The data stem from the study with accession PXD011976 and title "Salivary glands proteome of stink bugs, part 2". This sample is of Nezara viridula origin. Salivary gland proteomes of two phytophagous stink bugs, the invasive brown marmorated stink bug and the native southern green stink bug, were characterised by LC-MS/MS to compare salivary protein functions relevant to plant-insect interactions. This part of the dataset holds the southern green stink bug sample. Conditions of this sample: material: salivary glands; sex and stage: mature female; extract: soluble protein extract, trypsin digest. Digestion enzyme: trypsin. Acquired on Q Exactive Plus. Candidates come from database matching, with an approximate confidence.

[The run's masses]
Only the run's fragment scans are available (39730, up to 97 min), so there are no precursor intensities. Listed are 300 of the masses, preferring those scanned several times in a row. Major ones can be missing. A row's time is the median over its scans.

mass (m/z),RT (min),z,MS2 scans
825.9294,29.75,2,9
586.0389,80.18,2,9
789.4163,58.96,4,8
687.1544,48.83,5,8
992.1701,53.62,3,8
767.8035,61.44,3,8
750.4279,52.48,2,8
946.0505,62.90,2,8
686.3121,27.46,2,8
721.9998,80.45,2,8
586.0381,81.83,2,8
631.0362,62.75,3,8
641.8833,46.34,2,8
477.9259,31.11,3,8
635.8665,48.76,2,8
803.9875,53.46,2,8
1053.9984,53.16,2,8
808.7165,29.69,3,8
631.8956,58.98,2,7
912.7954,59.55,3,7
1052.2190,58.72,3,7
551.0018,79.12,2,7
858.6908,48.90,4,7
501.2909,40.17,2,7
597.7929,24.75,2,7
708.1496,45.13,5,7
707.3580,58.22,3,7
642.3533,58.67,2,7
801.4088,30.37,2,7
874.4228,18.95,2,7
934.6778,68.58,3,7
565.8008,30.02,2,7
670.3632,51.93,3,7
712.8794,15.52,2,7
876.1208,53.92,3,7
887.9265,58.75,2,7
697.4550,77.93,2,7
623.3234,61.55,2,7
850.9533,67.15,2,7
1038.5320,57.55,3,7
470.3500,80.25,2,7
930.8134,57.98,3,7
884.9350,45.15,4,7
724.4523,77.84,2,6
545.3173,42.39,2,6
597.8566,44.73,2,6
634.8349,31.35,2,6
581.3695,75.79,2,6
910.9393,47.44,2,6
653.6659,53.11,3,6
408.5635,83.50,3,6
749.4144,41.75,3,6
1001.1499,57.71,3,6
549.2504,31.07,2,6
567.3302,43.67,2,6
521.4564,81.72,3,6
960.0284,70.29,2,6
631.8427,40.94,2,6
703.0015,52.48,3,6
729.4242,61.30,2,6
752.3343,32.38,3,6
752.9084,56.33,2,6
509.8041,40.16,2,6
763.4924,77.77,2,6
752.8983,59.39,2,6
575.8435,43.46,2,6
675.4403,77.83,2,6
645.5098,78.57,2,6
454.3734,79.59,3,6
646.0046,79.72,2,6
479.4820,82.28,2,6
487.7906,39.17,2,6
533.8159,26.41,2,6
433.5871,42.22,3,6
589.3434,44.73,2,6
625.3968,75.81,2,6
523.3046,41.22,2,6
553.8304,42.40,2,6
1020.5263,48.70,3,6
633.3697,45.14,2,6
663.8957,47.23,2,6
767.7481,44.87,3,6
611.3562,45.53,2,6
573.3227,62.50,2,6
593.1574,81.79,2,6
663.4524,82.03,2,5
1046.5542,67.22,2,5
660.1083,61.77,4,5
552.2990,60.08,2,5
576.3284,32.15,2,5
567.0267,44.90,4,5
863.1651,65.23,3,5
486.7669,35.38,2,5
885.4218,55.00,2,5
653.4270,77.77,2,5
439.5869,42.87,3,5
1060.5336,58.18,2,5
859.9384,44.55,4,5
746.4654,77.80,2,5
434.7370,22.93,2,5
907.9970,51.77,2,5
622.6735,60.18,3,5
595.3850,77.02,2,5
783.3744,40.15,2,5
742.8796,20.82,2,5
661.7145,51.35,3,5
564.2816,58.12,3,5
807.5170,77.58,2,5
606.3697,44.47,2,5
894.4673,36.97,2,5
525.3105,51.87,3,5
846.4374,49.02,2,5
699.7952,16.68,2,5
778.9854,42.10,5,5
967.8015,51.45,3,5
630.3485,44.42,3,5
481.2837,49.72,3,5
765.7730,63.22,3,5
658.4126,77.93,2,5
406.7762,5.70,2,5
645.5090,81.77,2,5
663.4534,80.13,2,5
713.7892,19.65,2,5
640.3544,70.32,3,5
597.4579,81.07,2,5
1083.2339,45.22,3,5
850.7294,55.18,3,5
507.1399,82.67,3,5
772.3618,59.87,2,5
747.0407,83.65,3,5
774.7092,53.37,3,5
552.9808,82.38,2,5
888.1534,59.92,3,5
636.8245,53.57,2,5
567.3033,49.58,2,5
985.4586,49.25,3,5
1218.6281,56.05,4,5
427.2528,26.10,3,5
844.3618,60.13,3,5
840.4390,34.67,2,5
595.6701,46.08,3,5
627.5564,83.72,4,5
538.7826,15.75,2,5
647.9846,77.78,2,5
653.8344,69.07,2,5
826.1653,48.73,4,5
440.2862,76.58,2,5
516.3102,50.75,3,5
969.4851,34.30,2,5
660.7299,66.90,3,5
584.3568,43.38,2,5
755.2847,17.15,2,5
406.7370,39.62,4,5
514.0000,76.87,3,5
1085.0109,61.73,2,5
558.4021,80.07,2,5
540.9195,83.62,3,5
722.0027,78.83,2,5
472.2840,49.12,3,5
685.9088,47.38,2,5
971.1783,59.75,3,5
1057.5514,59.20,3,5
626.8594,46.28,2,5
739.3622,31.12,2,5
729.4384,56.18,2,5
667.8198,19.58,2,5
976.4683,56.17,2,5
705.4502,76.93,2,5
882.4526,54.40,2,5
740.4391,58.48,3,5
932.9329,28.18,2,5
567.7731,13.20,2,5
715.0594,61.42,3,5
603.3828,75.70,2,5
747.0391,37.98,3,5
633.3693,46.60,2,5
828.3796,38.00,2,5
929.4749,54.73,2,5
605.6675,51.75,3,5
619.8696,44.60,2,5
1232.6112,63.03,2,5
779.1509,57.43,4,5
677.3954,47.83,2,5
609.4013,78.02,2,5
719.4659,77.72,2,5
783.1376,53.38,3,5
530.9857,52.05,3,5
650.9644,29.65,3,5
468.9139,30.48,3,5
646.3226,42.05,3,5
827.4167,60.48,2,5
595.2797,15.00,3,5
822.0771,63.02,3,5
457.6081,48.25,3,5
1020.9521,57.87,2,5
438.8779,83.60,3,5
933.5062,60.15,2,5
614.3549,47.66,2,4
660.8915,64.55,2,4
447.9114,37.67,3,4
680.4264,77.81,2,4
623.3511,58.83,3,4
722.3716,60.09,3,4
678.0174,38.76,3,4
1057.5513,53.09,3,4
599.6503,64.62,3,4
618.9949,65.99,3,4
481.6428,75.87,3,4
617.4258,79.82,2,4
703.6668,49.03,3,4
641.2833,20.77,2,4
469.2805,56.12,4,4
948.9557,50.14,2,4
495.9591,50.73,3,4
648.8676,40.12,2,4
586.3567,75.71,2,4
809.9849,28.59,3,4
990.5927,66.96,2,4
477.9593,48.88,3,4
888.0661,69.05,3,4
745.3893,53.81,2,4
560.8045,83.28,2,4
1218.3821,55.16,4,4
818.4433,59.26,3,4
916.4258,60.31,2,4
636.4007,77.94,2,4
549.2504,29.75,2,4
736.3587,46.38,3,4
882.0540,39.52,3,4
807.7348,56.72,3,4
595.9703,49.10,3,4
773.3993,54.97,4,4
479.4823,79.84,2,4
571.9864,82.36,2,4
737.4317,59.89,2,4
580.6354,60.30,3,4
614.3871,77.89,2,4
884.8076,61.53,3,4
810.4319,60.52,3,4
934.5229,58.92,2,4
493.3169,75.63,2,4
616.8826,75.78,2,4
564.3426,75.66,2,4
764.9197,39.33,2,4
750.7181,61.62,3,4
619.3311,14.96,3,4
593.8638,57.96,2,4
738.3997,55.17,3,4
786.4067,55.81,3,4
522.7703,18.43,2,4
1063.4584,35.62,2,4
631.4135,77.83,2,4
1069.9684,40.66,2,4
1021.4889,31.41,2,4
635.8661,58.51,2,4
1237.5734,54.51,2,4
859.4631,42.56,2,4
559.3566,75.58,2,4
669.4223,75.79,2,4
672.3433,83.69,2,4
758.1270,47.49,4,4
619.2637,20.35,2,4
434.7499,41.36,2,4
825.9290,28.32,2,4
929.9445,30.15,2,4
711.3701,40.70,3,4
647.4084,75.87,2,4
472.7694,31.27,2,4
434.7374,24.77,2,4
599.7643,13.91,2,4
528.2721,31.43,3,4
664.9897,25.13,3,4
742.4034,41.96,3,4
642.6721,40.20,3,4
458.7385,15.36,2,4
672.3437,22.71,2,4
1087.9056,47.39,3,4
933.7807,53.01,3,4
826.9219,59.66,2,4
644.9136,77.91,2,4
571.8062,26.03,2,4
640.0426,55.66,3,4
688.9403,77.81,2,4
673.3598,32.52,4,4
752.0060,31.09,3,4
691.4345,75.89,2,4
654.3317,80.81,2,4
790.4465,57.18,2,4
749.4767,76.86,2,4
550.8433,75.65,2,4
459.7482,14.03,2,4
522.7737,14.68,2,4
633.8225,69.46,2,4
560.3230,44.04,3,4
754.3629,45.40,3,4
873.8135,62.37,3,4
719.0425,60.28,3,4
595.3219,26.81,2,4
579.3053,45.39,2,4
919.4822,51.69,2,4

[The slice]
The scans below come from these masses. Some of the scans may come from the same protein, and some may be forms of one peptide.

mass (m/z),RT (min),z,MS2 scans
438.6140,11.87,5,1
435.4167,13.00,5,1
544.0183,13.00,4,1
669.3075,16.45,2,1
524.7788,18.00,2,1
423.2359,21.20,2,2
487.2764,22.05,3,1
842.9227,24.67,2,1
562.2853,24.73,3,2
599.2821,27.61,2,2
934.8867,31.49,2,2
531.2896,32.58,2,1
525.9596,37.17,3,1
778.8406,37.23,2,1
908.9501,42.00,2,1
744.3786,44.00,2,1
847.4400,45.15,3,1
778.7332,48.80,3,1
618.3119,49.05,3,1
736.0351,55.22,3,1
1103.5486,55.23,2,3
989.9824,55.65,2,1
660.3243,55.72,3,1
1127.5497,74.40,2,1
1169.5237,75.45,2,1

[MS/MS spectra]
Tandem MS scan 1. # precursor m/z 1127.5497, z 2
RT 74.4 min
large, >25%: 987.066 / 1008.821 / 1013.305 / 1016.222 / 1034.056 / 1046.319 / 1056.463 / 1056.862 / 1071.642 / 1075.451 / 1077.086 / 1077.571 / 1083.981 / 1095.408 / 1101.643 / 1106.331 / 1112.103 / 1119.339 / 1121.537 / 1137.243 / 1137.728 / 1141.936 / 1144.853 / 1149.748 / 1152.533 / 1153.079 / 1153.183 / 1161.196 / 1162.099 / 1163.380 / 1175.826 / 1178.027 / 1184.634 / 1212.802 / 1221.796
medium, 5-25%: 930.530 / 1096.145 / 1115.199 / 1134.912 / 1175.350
Candidate sequences: no peptide assigned

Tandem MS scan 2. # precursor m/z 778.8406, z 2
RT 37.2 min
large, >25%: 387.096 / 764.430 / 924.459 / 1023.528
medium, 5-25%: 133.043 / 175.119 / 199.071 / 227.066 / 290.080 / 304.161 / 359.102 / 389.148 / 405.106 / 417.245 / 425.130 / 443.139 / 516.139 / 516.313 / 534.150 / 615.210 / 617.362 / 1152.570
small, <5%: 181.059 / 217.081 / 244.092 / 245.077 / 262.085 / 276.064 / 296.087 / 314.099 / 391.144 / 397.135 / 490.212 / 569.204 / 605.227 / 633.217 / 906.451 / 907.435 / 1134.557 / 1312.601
Candidate sequences:
* EDC[Carbamidomethyl]EVC[Carbamidomethyl]FTVLER, secure, 99%
Fragment assignments: [(924.459, "y7"), (1023.528, "y8"), (387.096, "b3-H2O"), (764.430, "y6"), (617.362, "y5"), (516.139, "b4-H2O"), (1152.570, "y9"), (290.080, "int. C[Carbamidomethyl]E"), (417.245, "y3"), (133.043, "imm(C(cam))"), (405.106, "b3"), (516.313, "y4"), (175.119, "y1"), (534.150, "b4"), (304.161, "y2"), (389.148, "int. C[Carbamidomethyl]EV"), (615.210, "b5-H2O"), (227.066, "b2-H2O"), (1312.601, "y10"), (633.217, "b5"), (907.435, "y7-NH3"), (262.085, "int. C[Carbamidomethyl]E-CO"), (906.451, "y7-H2O"), (245.077, "b2"), (276.064, "int. DC[Carbamidomethyl]"), (1134.557, "y9-H2O"), (217.081, "a2"), (605.227, "a5")]

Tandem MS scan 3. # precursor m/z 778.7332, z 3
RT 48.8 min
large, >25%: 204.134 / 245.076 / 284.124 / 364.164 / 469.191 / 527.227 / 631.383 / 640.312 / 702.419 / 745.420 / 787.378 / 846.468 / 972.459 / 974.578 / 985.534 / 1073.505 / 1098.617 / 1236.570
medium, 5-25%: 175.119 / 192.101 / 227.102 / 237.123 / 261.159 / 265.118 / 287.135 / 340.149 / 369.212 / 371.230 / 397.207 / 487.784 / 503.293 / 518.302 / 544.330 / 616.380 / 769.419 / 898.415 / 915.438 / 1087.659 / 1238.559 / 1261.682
Candidate sequences:
* KELFIAPEGIYTGQFLYC[Carbamidomethyl]GK, secure, 99%
Fragment assignments: [(527.227, "y4"), (972.459, "y8"), (985.534, "b9"), (1098.617, "b10"), (1073.505, "y9"), (364.164, "y3"), (787.378, "y6"), (702.419, "b6"), (640.312, "y5"), (1236.570, "y10"), (631.383, "b5"), (284.124, "int. PEG"), (204.134, "y2"), (1261.682, "b11"), (227.102, "int. PE"), (915.438, "y7"), (397.207, "int. PEGI"), (265.118, "int. YT"), (237.123, "int. YT-CO"), (261.159, "int. LF"), (898.415, "y7-NH3"), (371.230, "b3"), (287.135, "int. TGQ"), (518.302, "b4")]

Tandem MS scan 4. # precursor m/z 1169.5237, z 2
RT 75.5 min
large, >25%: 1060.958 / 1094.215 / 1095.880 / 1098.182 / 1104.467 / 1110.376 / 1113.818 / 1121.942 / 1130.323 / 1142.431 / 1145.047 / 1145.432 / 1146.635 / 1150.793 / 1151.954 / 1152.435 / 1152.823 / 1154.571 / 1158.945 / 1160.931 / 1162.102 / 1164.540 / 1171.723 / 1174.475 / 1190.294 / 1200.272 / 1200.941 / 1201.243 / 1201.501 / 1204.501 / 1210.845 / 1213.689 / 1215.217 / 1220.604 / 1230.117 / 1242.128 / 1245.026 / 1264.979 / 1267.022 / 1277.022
Candidate sequences: unidentified

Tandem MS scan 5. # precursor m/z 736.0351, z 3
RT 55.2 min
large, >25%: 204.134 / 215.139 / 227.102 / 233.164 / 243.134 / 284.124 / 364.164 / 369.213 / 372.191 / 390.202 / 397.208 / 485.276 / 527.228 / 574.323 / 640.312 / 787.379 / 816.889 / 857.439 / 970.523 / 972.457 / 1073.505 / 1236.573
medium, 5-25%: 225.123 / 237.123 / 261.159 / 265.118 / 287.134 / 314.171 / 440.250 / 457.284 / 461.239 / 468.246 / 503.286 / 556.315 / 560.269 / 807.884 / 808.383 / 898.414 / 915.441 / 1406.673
Compared with scan 3, the neutral mass is about 128.09 Da lighter. Shared peaks include that scan's y3, y4, y5, y6, y7, y8, y9 and y10. Moved by the same mass: that scan's b3 to 243.134 (b2 here), b4 to 390.202 (b3 here), b5 to 503.286 (b4 here), b6 to 574.323 (b5 here), b9 to 857.439 (b8 here).
Candidate sequences:
* ELFIAPEGIYTGQFLYC[Carbamidomethyl]GK, secure, 99%
Fragment assignments: [(527.228, "y4"), (364.164, "y3"), (787.379, "y6"), (972.457, "y8"), (215.139, "a2"), (1073.505, "y9"), (640.312, "y5"), (243.134, "b2"), (1236.573, "y10"), (284.124, "int. PEG"), (390.202, "b3"), (397.208, "int. PEGI"), (233.164, "int. LF-CO"), (857.439, "b8"), (204.134, "y2"), (816.889, "y14²⁺"), (372.191, "b3-H2O"), (485.276, "b4-H2O"), (970.523, "b9"), (574.323, "b5"), (227.102, "int. PE"), (808.383, "y14-NH3²⁺"), (261.159, "int. LF"), (560.269, "int. PEGIY"), (915.441, "y7"), (807.884, "y14-H2O²⁺"), (556.315, "b5-H2O"), (1406.673, "y12"), (503.286, "b4"), (225.123, "b2-H2O"), (237.123, "int. YT-CO"), (265.118, "int. YT"), (287.134, "int. TGQ"), (898.414, "y7-NH3")]

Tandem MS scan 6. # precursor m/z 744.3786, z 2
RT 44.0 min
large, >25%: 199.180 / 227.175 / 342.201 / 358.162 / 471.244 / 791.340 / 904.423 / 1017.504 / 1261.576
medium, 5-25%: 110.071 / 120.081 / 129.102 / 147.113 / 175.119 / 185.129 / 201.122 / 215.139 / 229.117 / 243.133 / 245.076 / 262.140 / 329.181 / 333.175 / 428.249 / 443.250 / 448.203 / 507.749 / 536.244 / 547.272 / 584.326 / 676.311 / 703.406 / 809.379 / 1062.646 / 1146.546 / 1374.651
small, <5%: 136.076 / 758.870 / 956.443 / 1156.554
Candidate sequences:
* ILDELIDEVDADK, secure, 99%
Fragment assignments: [(1261.576, "y11"), (199.180, "a2"), (904.423, "y8"), (791.340, "y7"), (471.244, "b4"), (227.175, "b2"), (358.162, "int. LDE"), (342.201, "b3"), (1017.504, "y9"), (448.203, "y4"), (584.326, "b5"), (676.311, "y6"), (1374.651, "y12"), (245.076, "int. DE"), (129.102, "y1-H2O"), (547.272, "y5"), (201.122, "int. LD-CO"), (147.113, "y1"), (215.139, "int. EL-CO"), (229.117, "int. LD"), (1146.546, "y10"), (243.133, "int. EL"), (333.175, "y3"), (443.250, "a4"), (262.140, "y2")]

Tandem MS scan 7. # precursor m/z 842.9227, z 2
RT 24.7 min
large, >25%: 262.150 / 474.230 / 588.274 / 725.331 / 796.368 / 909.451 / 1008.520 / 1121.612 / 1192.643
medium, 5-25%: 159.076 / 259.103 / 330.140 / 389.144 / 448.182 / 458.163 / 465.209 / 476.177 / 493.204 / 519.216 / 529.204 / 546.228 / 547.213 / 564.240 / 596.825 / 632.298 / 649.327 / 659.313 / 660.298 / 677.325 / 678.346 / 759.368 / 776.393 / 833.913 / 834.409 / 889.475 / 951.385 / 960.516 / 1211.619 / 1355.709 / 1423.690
Candidate sequences:
* ASGNYAIVIAHNPDSR, secure, 99%
Fragment assignments: [(1008.520, "y9"), (262.150, "y2"), (909.451, "y8"), (796.368, "y7"), (1121.612, "y10"), (725.331, "y6"), (1192.643, "y11"), (588.274, "y5"), (474.230, "y4"), (547.213, "b6-NH3"), (493.204, "b5"), (564.240, "b6"), (1423.690, "b14"), (660.298, "b7-NH3"), (476.177, "b5-NH3"), (776.393, "b8"), (834.409, "precursor-NH3²⁺"), (330.140, "b4"), (677.325, "b7"), (1211.619, "b12"), (465.209, "a5"), (759.368, "b8-NH3"), (1355.709, "y12"), (889.475, "b9"), (546.228, "b6-H2O"), (596.825, "y11²⁺"), (649.327, "a7"), (259.103, "int. SGN"), (833.913, "precursor-H2O²⁺"), (159.076, "b2"), (960.516, "b10"), (659.313, "b7-H2O")]

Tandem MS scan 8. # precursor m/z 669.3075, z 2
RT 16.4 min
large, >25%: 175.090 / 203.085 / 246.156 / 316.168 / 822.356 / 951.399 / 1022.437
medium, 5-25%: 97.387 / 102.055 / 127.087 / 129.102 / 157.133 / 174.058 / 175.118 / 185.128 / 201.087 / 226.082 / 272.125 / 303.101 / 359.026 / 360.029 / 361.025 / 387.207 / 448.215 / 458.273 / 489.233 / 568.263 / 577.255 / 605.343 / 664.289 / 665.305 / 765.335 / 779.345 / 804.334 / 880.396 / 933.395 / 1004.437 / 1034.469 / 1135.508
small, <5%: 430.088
Candidate sequences:
* AMIAEGTSESDAR, probable, 90%
Fragment assignments: [(822.356, "y8"), (1022.437, "y10"), (203.085, "b2"), (951.399, "y9"), (175.090, "a2"), (316.168, "b3"), (246.156, "y2"), (664.289, "y6"), (765.335, "y7"), (185.128, "int. IA"), (387.207, "b4"), (448.215, "y4"), (102.055, "imm(E)"), (933.395, "y9-H2O"), (577.255, "y5"), (157.133, "int. IA-CO"), (175.118, "y1"), (201.087, "int. AE"), (568.263, "y11²⁺")]

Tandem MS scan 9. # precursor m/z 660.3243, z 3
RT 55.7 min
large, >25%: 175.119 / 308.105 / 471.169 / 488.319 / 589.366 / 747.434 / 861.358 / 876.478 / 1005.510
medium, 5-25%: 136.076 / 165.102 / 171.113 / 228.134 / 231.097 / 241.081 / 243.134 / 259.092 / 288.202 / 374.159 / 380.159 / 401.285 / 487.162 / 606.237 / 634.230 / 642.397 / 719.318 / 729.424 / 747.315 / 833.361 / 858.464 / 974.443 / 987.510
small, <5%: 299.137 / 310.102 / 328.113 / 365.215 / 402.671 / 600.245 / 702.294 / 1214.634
Candidate sequences:
* FC[Carbamidomethyl]YYLGGLEESATSILR, secure, 99%
Fragment assignments: [(747.434, "y7"), (589.366, "y5"), (876.478, "y8"), (488.319, "y4"), (861.358, "b7"), (1005.510, "y9"), (308.105, "b2"), (471.169, "b3"), (175.119, "y1"), (401.285, "y3"), (288.202, "y2"), (136.076, "imm(Y)"), (858.464, "y8-H2O"), (259.092, "int. EE"), (634.230, "b4"), (241.081, "int. EE-H2O"), (729.424, "y7-H2O"), (487.162, "int. C[Carbamidomethyl]YY"), (987.510, "y9-H2O"), (974.443, "b8"), (243.134, "int. LE"), (228.134, "int. LGG"), (833.361, "a7"), (747.315, "b5"), (231.097, "int. EE-CO"), (719.318, "a5"), (642.397, "y6-H2O"), (606.237, "a4"), (171.113, "int. LG"), (365.215, "y7-H2O²⁺"), (600.245, "int. C[Carbamidomethyl]YYL"), (1214.634, "y12-H2O")]

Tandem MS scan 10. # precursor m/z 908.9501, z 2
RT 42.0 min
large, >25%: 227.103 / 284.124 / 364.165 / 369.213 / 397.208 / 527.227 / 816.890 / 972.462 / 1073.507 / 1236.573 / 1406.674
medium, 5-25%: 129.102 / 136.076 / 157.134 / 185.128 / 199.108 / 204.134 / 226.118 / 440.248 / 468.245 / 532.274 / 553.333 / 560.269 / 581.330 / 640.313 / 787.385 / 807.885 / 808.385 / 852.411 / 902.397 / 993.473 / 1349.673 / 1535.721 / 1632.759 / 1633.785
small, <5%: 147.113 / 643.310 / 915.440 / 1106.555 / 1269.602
Relative to scan 5, the neutral mass is about 389.20 Da lighter. Shared peaks include scan 5's y5, y6, y7, y8, y9, y10, y12 and y14²⁺. Moved by the same mass: that scan's b5 to 185.128 (b2 here), b8 to 468.245 (b5 here), b9 to 581.330 (b6 here).
Candidate sequences:
* IAPEGIYTGQFLYC[Carbamidomethyl]GK, secure, 99%
Fragment assignments: [(816.890, "y14²⁺"), (1236.573, "y10"), (1073.507, "y9"), (284.124, "int. PEG"), (972.462, "y8"), (397.208, "int. PEGI"), (1406.674, "y12"), (227.103, "int. PE"), (527.227, "y4"), (364.165, "y3"), (199.108, "int. PE-CO"), (640.313, "y5"), (204.134, "y2"), (787.385, "y6"), (468.245, "b5"), (560.269, "int. PEGIY"), (1535.721, "y13"), (581.330, "b6"), (440.248, "a5"), (185.128, "b2"), (808.385, "y14-NH3²⁺"), (1632.759, "y14"), (807.885, "y14-H2O²⁺"), (157.134, "a2"), (136.076, "imm(Y)"), (852.411, "y15²⁺"), (553.333, "a6"), (129.102, "y1-H2O"), (147.113, "y1"), (915.440, "y7")]

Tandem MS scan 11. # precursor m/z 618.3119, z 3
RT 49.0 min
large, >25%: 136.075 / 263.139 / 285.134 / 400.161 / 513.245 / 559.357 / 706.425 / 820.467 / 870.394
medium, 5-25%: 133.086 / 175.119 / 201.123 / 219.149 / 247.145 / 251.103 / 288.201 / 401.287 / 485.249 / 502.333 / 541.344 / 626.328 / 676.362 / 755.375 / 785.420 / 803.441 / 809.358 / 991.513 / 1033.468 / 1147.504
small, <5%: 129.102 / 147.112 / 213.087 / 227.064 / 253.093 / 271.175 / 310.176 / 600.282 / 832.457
Candidate sequences:
* FHDIIEDYNFGTLIR, secure, 99%
Fragment assignments: [(136.075, "imm(Y)"), (559.357, "y5"), (706.425, "y6"), (870.394, "b7"), (400.161, "b3"), (513.245, "b4"), (820.467, "y7"), (285.134, "b2"), (626.328, "b5"), (502.333, "y4"), (803.441, "y7-NH3"), (175.119, "y1"), (401.287, "y3"), (755.375, "b6"), (1147.504, "b9"), (288.201, "y2"), (1033.468, "b8"), (541.344, "y5-H2O"), (485.249, "a4"), (253.093, "int. HD"), (271.175, "y2-NH3")]

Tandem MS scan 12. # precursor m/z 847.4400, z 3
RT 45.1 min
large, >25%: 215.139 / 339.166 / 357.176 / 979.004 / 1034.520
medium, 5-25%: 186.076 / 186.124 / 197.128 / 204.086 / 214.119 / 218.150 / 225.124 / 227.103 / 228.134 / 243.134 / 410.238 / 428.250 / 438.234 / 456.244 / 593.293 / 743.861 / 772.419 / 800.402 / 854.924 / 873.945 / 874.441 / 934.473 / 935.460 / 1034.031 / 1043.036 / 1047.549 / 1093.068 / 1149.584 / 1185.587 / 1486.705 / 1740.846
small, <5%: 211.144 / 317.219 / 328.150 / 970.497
Candidate sequences:
* EINVQPLFISVDPERDDANAVAK, probable, 90%
Fragment assignments: [(979.004, "y18²⁺"), (339.166, "b3-H2O"), (357.176, "b3"), (1034.520, "y19-NH3²⁺"), (215.139, "a2"), (1185.587, "y11"), (1043.036, "y19²⁺"), (186.124, "int. NV-CO"), (874.441, "y16²⁺ isotope"), (456.244, "b4"), (218.150, "y2"), (225.124, "b2-H2O"), (1034.031, "y19-H2O²⁺"), (438.234, "b4-H2O"), (214.119, "int. NV"), (743.861, "y14²⁺"), (243.134, "b2"), (593.293, "y11²⁺"), (873.945, "y16²⁺"), (428.250, "a4"), (800.402, "y15²⁺"), (227.103, "int. PE"), (1149.584, "y21²⁺"), (1486.705, "y14"), (228.134, "int. IN"), (970.497, "y18-NH3²⁺"), (211.144, "int. PL"), (317.219, "y3")]

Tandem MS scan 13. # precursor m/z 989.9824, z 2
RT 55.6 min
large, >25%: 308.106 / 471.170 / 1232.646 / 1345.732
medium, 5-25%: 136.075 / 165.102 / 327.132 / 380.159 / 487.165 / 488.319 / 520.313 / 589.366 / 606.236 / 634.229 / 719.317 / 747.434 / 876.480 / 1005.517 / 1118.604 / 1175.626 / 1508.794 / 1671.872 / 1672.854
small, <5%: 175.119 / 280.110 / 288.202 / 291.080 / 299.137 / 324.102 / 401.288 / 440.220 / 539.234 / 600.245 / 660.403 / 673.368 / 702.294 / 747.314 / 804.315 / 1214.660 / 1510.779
Same neutral mass as scan 9, at another charge and at about the same time. Shared peaks include that scan's y1, y2, y3, y4, y5, y7, y8 and y9.
Candidate sequences:
* FC[Carbamidomethyl]YYLGGLEESATSILR, secure, 99%
Fragment assignments: [(1232.646, "y12"), (1345.732, "y13"), (308.106, "b2"), (471.170, "b3"), (1508.794, "y14"), (1175.626, "y11"), (1005.517, "y9"), (136.075, "imm(Y)"), (747.434, "y7"), (487.165, "int. C[Carbamidomethyl]YY"), (876.480, "y8"), (606.236, "a4"), (1118.604, "y10"), (719.317, "a5"), (634.229, "b4"), (327.132, "int. YY"), (488.319, "y4"), (589.366, "y5"), (288.202, "y2"), (175.119, "y1"), (324.102, "int. C[Carbamidomethyl]Y"), (660.403, "y6"), (600.245, "int. C[Carbamidomethyl]YYL"), (440.220, "int. YYL"), (280.110, "a2"), (747.314, "b5"), (673.368, "y13²⁺"), (401.288, "y3"), (299.137, "int. YY-CO")]

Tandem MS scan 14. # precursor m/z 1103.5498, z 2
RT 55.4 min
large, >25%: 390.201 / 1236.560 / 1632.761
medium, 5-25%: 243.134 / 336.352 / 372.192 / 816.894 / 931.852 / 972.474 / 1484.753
The same neutral mass as scan 5, in a different charge state and at about the same time. Shared peaks include scan 5's b2, b3, y8, y10 and y14²⁺.
Candidate sequences:
* ELFIAPEGIYTGQFLYC[Carbamidomethyl]GK, probable, 90%
Fragment assignments: [(1632.761, "y14"), (1236.560, "y10"), (390.201, "b3"), (816.894, "y14²⁺"), (243.134, "b2"), (372.192, "b3-H2O"), (972.474, "y8")]

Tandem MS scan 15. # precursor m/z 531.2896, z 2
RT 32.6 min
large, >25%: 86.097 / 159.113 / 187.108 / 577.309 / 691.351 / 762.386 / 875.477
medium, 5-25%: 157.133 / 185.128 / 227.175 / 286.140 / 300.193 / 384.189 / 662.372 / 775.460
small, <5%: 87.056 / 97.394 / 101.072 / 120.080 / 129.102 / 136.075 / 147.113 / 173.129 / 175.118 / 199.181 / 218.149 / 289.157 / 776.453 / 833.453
Candidate sequences:
* SVLANPFGTR, secure, 99%
Fragment assignments: [(86.097, "imm(L/I)"), (577.309, "y5"), (159.113, "a2"), (187.108, "b2"), (762.386, "y7"), (875.477, "y8"), (691.351, "y6"), (300.193, "b3"), (185.128, "int. LA"), (157.133, "int. LA-CO"), (87.056, "imm(N)"), (120.080, "imm(F)"), (289.157, "y5²⁺"), (175.118, "y1")]

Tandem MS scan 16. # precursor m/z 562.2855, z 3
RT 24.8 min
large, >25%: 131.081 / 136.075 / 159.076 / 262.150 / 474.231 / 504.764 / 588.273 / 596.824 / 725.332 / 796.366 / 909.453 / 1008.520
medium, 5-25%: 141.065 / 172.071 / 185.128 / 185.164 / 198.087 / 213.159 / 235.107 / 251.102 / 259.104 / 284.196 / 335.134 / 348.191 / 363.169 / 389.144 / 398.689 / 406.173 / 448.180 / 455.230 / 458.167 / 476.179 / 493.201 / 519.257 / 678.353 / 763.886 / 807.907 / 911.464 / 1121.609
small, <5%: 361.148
Same neutral mass as scan 7, at another charge and at about the same time. Shared peaks include that scan's y4, y5, y6, y7, y8, y9, y10 and y11²⁺.
Candidate sequences:
* ASGNYAIVIAHNPDSR, secure, 99%
Fragment assignments: [(262.150, "y2"), (796.366, "y7"), (909.453, "y8"), (725.332, "y6"), (596.824, "y11²⁺"), (504.764, "y9²⁺"), (131.081, "a2"), (1008.520, "y9"), (159.076, "b2"), (588.273, "y5"), (474.231, "y4"), (136.075, "imm(Y)"), (763.886, "y14²⁺"), (678.353, "y12²⁺"), (455.230, "y8²⁺"), (398.689, "y7²⁺"), (363.169, "y6²⁺"), (284.196, "int. AIV"), (198.087, "b3-H2O"), (476.179, "b5-NH3"), (1121.609, "y10"), (335.134, "int. GNY"), (259.104, "int. SGN"), (406.173, "int. GNYA"), (185.164, "int. IV-CO"), (235.107, "int. YA"), (141.065, "b2-H2O"), (185.128, "int. AI"), (493.201, "b5"), (172.071, "int. GN"), (213.159, "int. IV"), (348.191, "int. YAI")]

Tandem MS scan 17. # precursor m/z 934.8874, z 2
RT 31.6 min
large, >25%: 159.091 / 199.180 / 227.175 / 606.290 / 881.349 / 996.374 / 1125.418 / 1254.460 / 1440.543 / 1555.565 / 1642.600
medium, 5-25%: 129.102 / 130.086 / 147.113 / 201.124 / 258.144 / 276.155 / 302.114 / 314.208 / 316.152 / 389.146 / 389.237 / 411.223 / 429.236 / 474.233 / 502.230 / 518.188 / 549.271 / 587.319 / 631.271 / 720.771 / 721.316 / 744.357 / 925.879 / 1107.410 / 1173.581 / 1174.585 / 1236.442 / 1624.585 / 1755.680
Candidate sequences:
* ILSDWEEDC[Carbamidomethyl]DGC[Carbamidomethyl]IEK, secure, 99%
Fragment assignments: [(199.180, "a2"), (1642.600, "y13"), (1254.460, "y10"), (1125.418, "y9"), (227.175, "b2"), (996.374, "y8"), (1440.543, "y11"), (606.290, "y5"), (881.349, "y7"), (159.091, "imm(W)"), (1555.565, "y12"), (429.236, "b4"), (276.155, "y2"), (389.146, "int. SDW"), (389.237, "y3"), (518.188, "int. SDWE"), (721.316, "y6"), (258.144, "y2-H2O"), (1236.442, "y10-H2O"), (1107.410, "y9-H2O"), (314.208, "b3"), (147.113, "y1"), (502.230, "int. LSDW"), (744.357, "b6"), (925.879, "precursor-H2O²⁺"), (549.271, "y4"), (411.223, "b4-H2O"), (720.771, "y11²⁺"), (201.124, "int. LS"), (302.114, "int. DW"), (1755.680, "y14"), (130.086, "y1-NH3"), (1624.585, "y13-H2O"), (129.102, "y1-H2O"), (316.152, "int. LSD")]

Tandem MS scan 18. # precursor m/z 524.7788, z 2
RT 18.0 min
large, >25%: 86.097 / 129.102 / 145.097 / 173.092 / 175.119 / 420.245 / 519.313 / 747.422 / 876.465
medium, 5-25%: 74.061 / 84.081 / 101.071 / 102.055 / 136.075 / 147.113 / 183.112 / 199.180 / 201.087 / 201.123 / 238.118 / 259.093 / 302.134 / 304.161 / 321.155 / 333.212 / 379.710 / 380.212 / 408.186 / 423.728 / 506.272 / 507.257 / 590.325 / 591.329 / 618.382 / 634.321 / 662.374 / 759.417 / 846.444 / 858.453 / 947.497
Candidate sequences:
* TAEEVVSSVK, secure, 99%
Fragment assignments: [(145.097, "a2"), (173.092, "b2"), (876.465, "y8"), (747.422, "y7"), (420.245, "y4"), (519.313, "y5"), (129.102, "y1-H2O"), (618.382, "y6"), (74.061, "a1"), (147.113, "y1"), (302.134, "b3"), (102.055, "imm(E)"), (858.453, "y8-H2O"), (259.093, "int. EE"), (84.081, "imm(K-NH3)"), (201.087, "int. AE"), (333.212, "y3"), (947.497, "y9")]

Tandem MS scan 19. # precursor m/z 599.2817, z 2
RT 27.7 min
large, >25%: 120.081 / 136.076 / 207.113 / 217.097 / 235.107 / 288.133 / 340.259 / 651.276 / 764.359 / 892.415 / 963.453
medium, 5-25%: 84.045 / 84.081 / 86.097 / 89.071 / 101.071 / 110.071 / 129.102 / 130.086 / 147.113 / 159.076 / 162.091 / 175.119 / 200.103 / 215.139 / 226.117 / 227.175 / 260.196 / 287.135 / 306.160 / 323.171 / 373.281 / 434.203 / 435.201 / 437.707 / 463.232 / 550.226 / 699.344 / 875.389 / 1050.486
Candidate sequences:
* FSAQLTDEMR, secure, 99%
Fragment assignments: [(120.081, "imm(F)"), (764.359, "y6"), (651.276, "y5"), (963.453, "y8"), (207.113, "a2"), (217.097, "b2-H2O"), (235.107, "b2"), (288.133, "b3-H2O"), (1050.486, "y9"), (200.103, "int. AQ"), (435.201, "y3"), (306.160, "y2"), (550.226, "y4"), (86.097, "imm(L/I)"), (101.071, "imm(Q)"), (437.707, "y7-H2O²⁺"), (175.119, "y1"), (215.139, "int. LT"), (434.203, "b4"), (287.135, "int. SAQ"), (159.076, "int. SA"), (84.045, "imm(E-H2O)")]

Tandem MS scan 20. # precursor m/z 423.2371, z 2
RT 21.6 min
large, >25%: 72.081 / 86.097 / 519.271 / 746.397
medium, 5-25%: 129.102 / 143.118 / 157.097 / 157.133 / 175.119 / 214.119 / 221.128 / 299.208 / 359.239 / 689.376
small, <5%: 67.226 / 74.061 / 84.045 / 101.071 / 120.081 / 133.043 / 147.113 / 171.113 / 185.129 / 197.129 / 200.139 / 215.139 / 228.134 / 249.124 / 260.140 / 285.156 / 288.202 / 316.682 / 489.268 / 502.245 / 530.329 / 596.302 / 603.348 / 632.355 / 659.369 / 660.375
Candidate sequences:
* VGGIC[Carbamidomethyl]ALR, secure, 99%
Fragment assignments: [(72.081, "imm(V)"), (746.397, "y7"), (519.271, "y4"), (86.097, "imm(L/I)"), (157.097, "b2"), (689.376, "y6"), (157.133, "int. AL-CO"), (143.118, "int. GI-CO"), (214.119, "b3"), (129.102, "a2"), (359.239, "y3"), (175.119, "y1"), (185.129, "int. AL"), (260.140, "y4²⁺"), (316.682, "y5²⁺"), (632.355, "y5"), (171.113, "int. GI"), (288.202, "y2"), (228.134, "int. GGI"), (502.245, "y4-NH3"), (133.043, "imm(C(cam))")]

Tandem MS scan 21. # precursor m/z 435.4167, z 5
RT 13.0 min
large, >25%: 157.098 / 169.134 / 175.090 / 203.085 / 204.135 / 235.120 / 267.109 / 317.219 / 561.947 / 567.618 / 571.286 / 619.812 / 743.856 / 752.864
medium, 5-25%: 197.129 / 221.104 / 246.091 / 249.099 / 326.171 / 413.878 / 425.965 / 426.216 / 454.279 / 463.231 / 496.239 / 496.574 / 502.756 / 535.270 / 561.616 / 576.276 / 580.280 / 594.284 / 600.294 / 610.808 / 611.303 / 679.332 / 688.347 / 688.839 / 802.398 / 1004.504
Candidate sequences:
* GVAMNPVEHPHGGGNHQHIGK, secure, 99%
Fragment assignments: [(567.618, "y16³⁺"), (175.090, "int. AM-CO"), (619.812, "y12²⁺"), (157.098, "b2"), (203.085, "int. AM"), (204.135, "y2"), (169.134, "int. PV-CO"), (235.120, "int. HP"), (752.864, "y14²⁺"), (571.286, "y11²⁺"), (267.109, "int. EH"), (743.856, "y14-H2O²⁺"), (317.219, "y3"), (1004.504, "y10"), (611.303, "y12-NH3²⁺"), (249.099, "int. EH-H2O"), (454.279, "y4"), (246.091, "int. MN"), (802.398, "y15²⁺"), (535.270, "y15³⁺"), (502.756, "y10²⁺"), (463.231, "int. PVEH"), (197.129, "int. PV"), (688.347, "y13²⁺"), (576.276, "b11-H2O²⁺"), (326.171, "int. PVE")]

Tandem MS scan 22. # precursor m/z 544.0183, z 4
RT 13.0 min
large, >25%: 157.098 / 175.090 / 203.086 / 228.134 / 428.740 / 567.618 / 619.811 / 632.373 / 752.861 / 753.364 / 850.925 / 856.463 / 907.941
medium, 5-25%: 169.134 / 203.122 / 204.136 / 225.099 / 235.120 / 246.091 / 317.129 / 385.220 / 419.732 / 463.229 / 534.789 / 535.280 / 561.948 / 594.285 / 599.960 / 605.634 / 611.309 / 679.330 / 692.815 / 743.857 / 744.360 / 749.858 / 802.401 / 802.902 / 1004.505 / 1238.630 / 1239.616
The same neutral mass as scan 21, at another charge and at about the same time. Shared peaks include that scan's b2, y2, y10, y12²⁺, y14²⁺, y15²⁺ and y16³⁺.
Candidate sequences:
* GVAMNPVEHPHGGGNHQHIGK, probable, 90%
Fragment assignments: [(567.618, "y16³⁺"), (850.925, "y16²⁺"), (157.098, "b2"), (175.090, "int. AM-CO"), (228.134, "b3"), (619.811, "y12²⁺"), (907.941, "y17²⁺"), (753.364, "y14²⁺ isotope"), (203.086, "int. AM"), (752.861, "y14²⁺"), (605.634, "y17³⁺"), (1238.630, "y12"), (246.091, "int. MN"), (802.902, "y15²⁺ isotope"), (204.136, "y2"), (235.120, "int. HP"), (744.360, "y14-H2O²⁺ isotope"), (463.229, "int. PVEH"), (743.857, "y14-H2O²⁺"), (802.401, "y15²⁺"), (1004.505, "y10"), (317.129, "int. AMN")]

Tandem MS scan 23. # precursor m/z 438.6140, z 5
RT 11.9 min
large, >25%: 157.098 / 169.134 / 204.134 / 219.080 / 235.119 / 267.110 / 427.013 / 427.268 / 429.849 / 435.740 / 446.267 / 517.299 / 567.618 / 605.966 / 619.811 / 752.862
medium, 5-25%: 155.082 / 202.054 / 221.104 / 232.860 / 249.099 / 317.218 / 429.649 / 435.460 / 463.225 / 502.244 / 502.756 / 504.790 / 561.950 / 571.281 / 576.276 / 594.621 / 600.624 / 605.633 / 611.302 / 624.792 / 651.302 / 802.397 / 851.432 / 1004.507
Against scan 21, this peptide measures about 15.99 Da heavier. Shared peaks include scan 21's y3, y10, y10²⁺, y11²⁺, y12²⁺, y14²⁺, y15²⁺ and y16³⁺.
Candidate sequences:
* GVAM[Oxidation]NPVEHPHGGGNHQHIGK, secure, 99%
Fragment assignments: [(567.618, "y16³⁺"), (619.811, "y12²⁺"), (204.134, "y2"), (752.862, "y14²⁺"), (157.098, "b2"), (802.397, "y15²⁺"), (571.281, "y11²⁺"), (317.218, "y3"), (502.244, "y14³⁺"), (1004.507, "y10"), (502.756, "y10²⁺"), (611.302, "y12-NH3²⁺"), (605.633, "y17³⁺")]

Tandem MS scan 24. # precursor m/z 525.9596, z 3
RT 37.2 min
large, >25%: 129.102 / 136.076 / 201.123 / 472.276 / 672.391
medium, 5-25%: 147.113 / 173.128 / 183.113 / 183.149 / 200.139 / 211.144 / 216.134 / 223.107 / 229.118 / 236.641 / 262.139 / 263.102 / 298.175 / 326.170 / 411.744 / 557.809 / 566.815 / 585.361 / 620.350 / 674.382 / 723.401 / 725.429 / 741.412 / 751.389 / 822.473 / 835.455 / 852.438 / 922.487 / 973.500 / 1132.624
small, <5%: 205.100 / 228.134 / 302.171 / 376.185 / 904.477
Candidate sequences:
* DLSKPLSYSLPIDK, secure, 99%
Fragment assignments: [(201.123, "a2"), (472.276, "y4"), (136.076, "imm(Y)"), (129.102, "y1-H2O"), (672.391, "y6"), (262.139, "y2"), (1132.624, "y10"), (723.401, "b7-H2O"), (229.118, "b2"), (183.149, "int. PL-CO"), (216.134, "int. SK"), (566.815, "y10²⁺"), (922.487, "y8"), (326.170, "int. PID"), (585.361, "y5"), (211.144, "int. PL"), (835.455, "y7"), (236.641, "y4²⁺"), (741.412, "b7"), (298.175, "int. PLS"), (674.382, "y12²⁺"), (147.113, "y1"), (973.500, "b9-H2O"), (557.809, "y10-H2O²⁺"), (904.477, "b8")]
Likely also present: SLTMGLQFR [z=2] - b3 302.171, y5 620.350, y6 751.389, y7 852.438

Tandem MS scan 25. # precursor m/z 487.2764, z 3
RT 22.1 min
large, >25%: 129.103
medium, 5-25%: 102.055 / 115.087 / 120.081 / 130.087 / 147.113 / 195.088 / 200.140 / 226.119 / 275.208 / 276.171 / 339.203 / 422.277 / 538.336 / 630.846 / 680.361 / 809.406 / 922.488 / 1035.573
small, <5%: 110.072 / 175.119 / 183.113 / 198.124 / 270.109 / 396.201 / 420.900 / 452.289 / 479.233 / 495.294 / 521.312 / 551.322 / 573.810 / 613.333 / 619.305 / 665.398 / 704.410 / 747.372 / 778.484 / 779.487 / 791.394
Candidate sequences:
* AKPQLIEEEFKK, secure, 99%
Fragment assignments: [(129.103, "y1-H2O"), (630.846, "y10²⁺"), (339.203, "int. PQL"), (809.406, "y6"), (200.140, "b2"), (1035.573, "y8"), (147.113, "y1"), (538.336, "b5"), (922.488, "y7"), (680.361, "y5"), (422.277, "y3"), (120.081, "imm(F)"), (102.055, "imm(E)"), (275.208, "y2"), (130.087, "y1-NH3"), (521.312, "b5-NH3"), (452.289, "int. PQLI"), (791.394, "y6-H2O"), (551.322, "y4"), (573.810, "y9-NH3²⁺"), (183.113, "b2-NH3"), (396.201, "y6-H2O²⁺"), (420.900, "y10³⁺")]

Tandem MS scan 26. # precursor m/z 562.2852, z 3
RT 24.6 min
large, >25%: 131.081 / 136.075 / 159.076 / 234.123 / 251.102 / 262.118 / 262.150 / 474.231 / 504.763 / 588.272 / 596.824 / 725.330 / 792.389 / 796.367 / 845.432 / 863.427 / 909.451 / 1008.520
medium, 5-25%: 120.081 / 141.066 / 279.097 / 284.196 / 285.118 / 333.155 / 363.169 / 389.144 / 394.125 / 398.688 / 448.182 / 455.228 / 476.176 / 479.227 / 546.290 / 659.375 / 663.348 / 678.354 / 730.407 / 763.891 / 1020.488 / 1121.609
The same precursor as scan 16 and at about the same time. The peaks in common include scan 16's y8, y8²⁺, y9, y9²⁺, y10, y11²⁺, y12²⁺ and y14²⁺.
Candidate sequences:
* ASGNYAIVIAHNPDSR, secure, 99%
Fragment assignments: [(262.150, "y2"), (796.367, "y7"), (909.451, "y8"), (725.330, "y6"), (136.075, "imm(Y)"), (1008.520, "y9"), (131.081, "a2"), (159.076, "b2"), (596.824, "y11²⁺"), (474.231, "y4"), (588.272, "y5"), (504.763, "y9²⁺"), (1121.609, "y10"), (763.891, "y14²⁺"), (398.688, "y7²⁺"), (141.066, "b2-H2O"), (476.176, "b5-NH3"), (455.228, "y8²⁺"), (363.169, "y6²⁺"), (678.354, "y12²⁺"), (284.196, "int. AIV")]
Likely also present: DYDALDVANK [z=2] - b2 279.097, b3 394.125, y5 546.290, y6 659.375, y7 730.407, y8 845.432

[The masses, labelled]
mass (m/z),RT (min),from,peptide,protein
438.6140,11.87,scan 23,GVAM[Oxidation]NPVEHPHGGGNHQHIGK,Large ribosomal subunit protein uL2 (A0A9P0MQL8)
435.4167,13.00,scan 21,GVAMNPVEHPHGGGNHQHIGK,Large ribosomal subunit protein uL2 (A0A9P0MQL8)
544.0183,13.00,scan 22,GVAMNPVEHPHGGGNHQHIGK,Large ribosomal subunit protein uL2 (A0A9P0MQL8)
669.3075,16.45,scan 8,AMIAEGTSESDAR,Malic enzyme (A0A9P0HV35)
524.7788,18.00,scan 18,TAEEVVSSVK,Thioredoxin domain-containing protein (A0A9P0H5K4)
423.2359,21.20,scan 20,VGGIC[Carbamidomethyl]ALR,Mesencephalic astrocyte-derived neurotrophic factor homolog (A0A9P0EC06)
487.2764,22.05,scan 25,AKPQLIEEEFKK,Mesencephalic astrocyte-derived neurotrophic factor homolog (A0A9P0EC06)
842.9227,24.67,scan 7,ASGNYAIVIAHNPDSR,Large ribosomal subunit protein uL2 (A0A9P0MQL8)
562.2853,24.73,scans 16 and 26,ASGNYAIVIAHNPDSR,Large ribosomal subunit protein uL2 (A0A9P0MQL8)
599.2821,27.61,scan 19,FSAQLTDEMR,Mesencephalic astrocyte-derived neurotrophic factor homolog (A0A9P0EC06)
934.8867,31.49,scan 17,ILSDWEEDC[Carbamidomethyl]DGC[Carbamidomethyl]IEK,Mesencephalic astrocyte-derived neurotrophic factor homolog (A0A9P0EC06)
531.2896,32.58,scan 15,SVLANPFGTR,Thioredoxin domain-containing protein (A0A9P0H5K4)
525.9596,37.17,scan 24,DLSKPLSYSLPIDK,Mesencephalic astrocyte-derived neurotrophic factor homolog (A0A9P0EC06)
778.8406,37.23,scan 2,EDC[Carbamidomethyl]EVC[Carbamidomethyl]FTVLER,Mesencephalic astrocyte-derived neurotrophic factor homolog (A0A9P0EC06)
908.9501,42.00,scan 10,IAPEGIYTGQFLYC[Carbamidomethyl]GK,Large ribosomal subunit protein uL2 (A0A9P0MQL8)
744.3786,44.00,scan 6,ILDELIDEVDADK,EF-hand domain-containing protein (A0A9P0HNU5)
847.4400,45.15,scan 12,EINVQPLFISVDPERDDANAVAK,Thioredoxin domain-containing protein (A0A9P0H5K4)
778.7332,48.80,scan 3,KELFIAPEGIYTGQFLYC[Carbamidomethyl]GK,Large ribosomal subunit protein uL2 (A0A9P0MQL8)
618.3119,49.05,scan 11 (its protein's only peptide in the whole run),FHDIIEDYNFGTLIR,Polysaccharide biosynthesis domain-containing protein (A0A9P0MKW6) (rests on one peptide)
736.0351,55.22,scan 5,ELFIAPEGIYTGQFLYC[Carbamidomethyl]GK,Large ribosomal subunit protein uL2 (A0A9P0MQL8)
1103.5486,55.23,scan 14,ELFIAPEGIYTGQFLYC[Carbamidomethyl]GK,Large ribosomal subunit protein uL2 (A0A9P0MQL8)
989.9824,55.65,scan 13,FC[Carbamidomethyl]YYLGGLEESATSILR,Mesencephalic astrocyte-derived neurotrophic factor homolog (A0A9P0EC06)
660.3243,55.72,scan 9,FC[Carbamidomethyl]YYLGGLEESATSILR,Mesencephalic astrocyte-derived neurotrophic factor homolog (A0A9P0EC06)
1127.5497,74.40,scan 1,not assigned,-
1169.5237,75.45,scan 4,not assigned,-

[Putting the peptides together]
- Scans 2, 9, 13, 17, 19, 20, 24 and 25: 7 peptides of Mesencephalic astrocyte-derived neurotrophic factor homolog (NEZAVI_LOCUS2159, A0A9P0EC06). These scans cover residues 26-59, 78-108, 117-124 and 147-161 of its 180 residues.
- Scans 3, 5, 7, 10, 14, 16, 21, 22, 23 and 26: 5 peptides of Large ribosomal subunit protein uL2 (NEZAVI_LOCUS12199, A0A9P0MQL8). These scans cover residues 73-92, 129-144 and 201-221 of its 258 residues.
- Scans 12, 15 and 18: 3 peptides of Thioredoxin domain-containing protein (NEZAVI_LOCUS6003, A0A9P0H5K4). These scans cover residues 143-165, 232-241 and 254-263 of its 268 residues.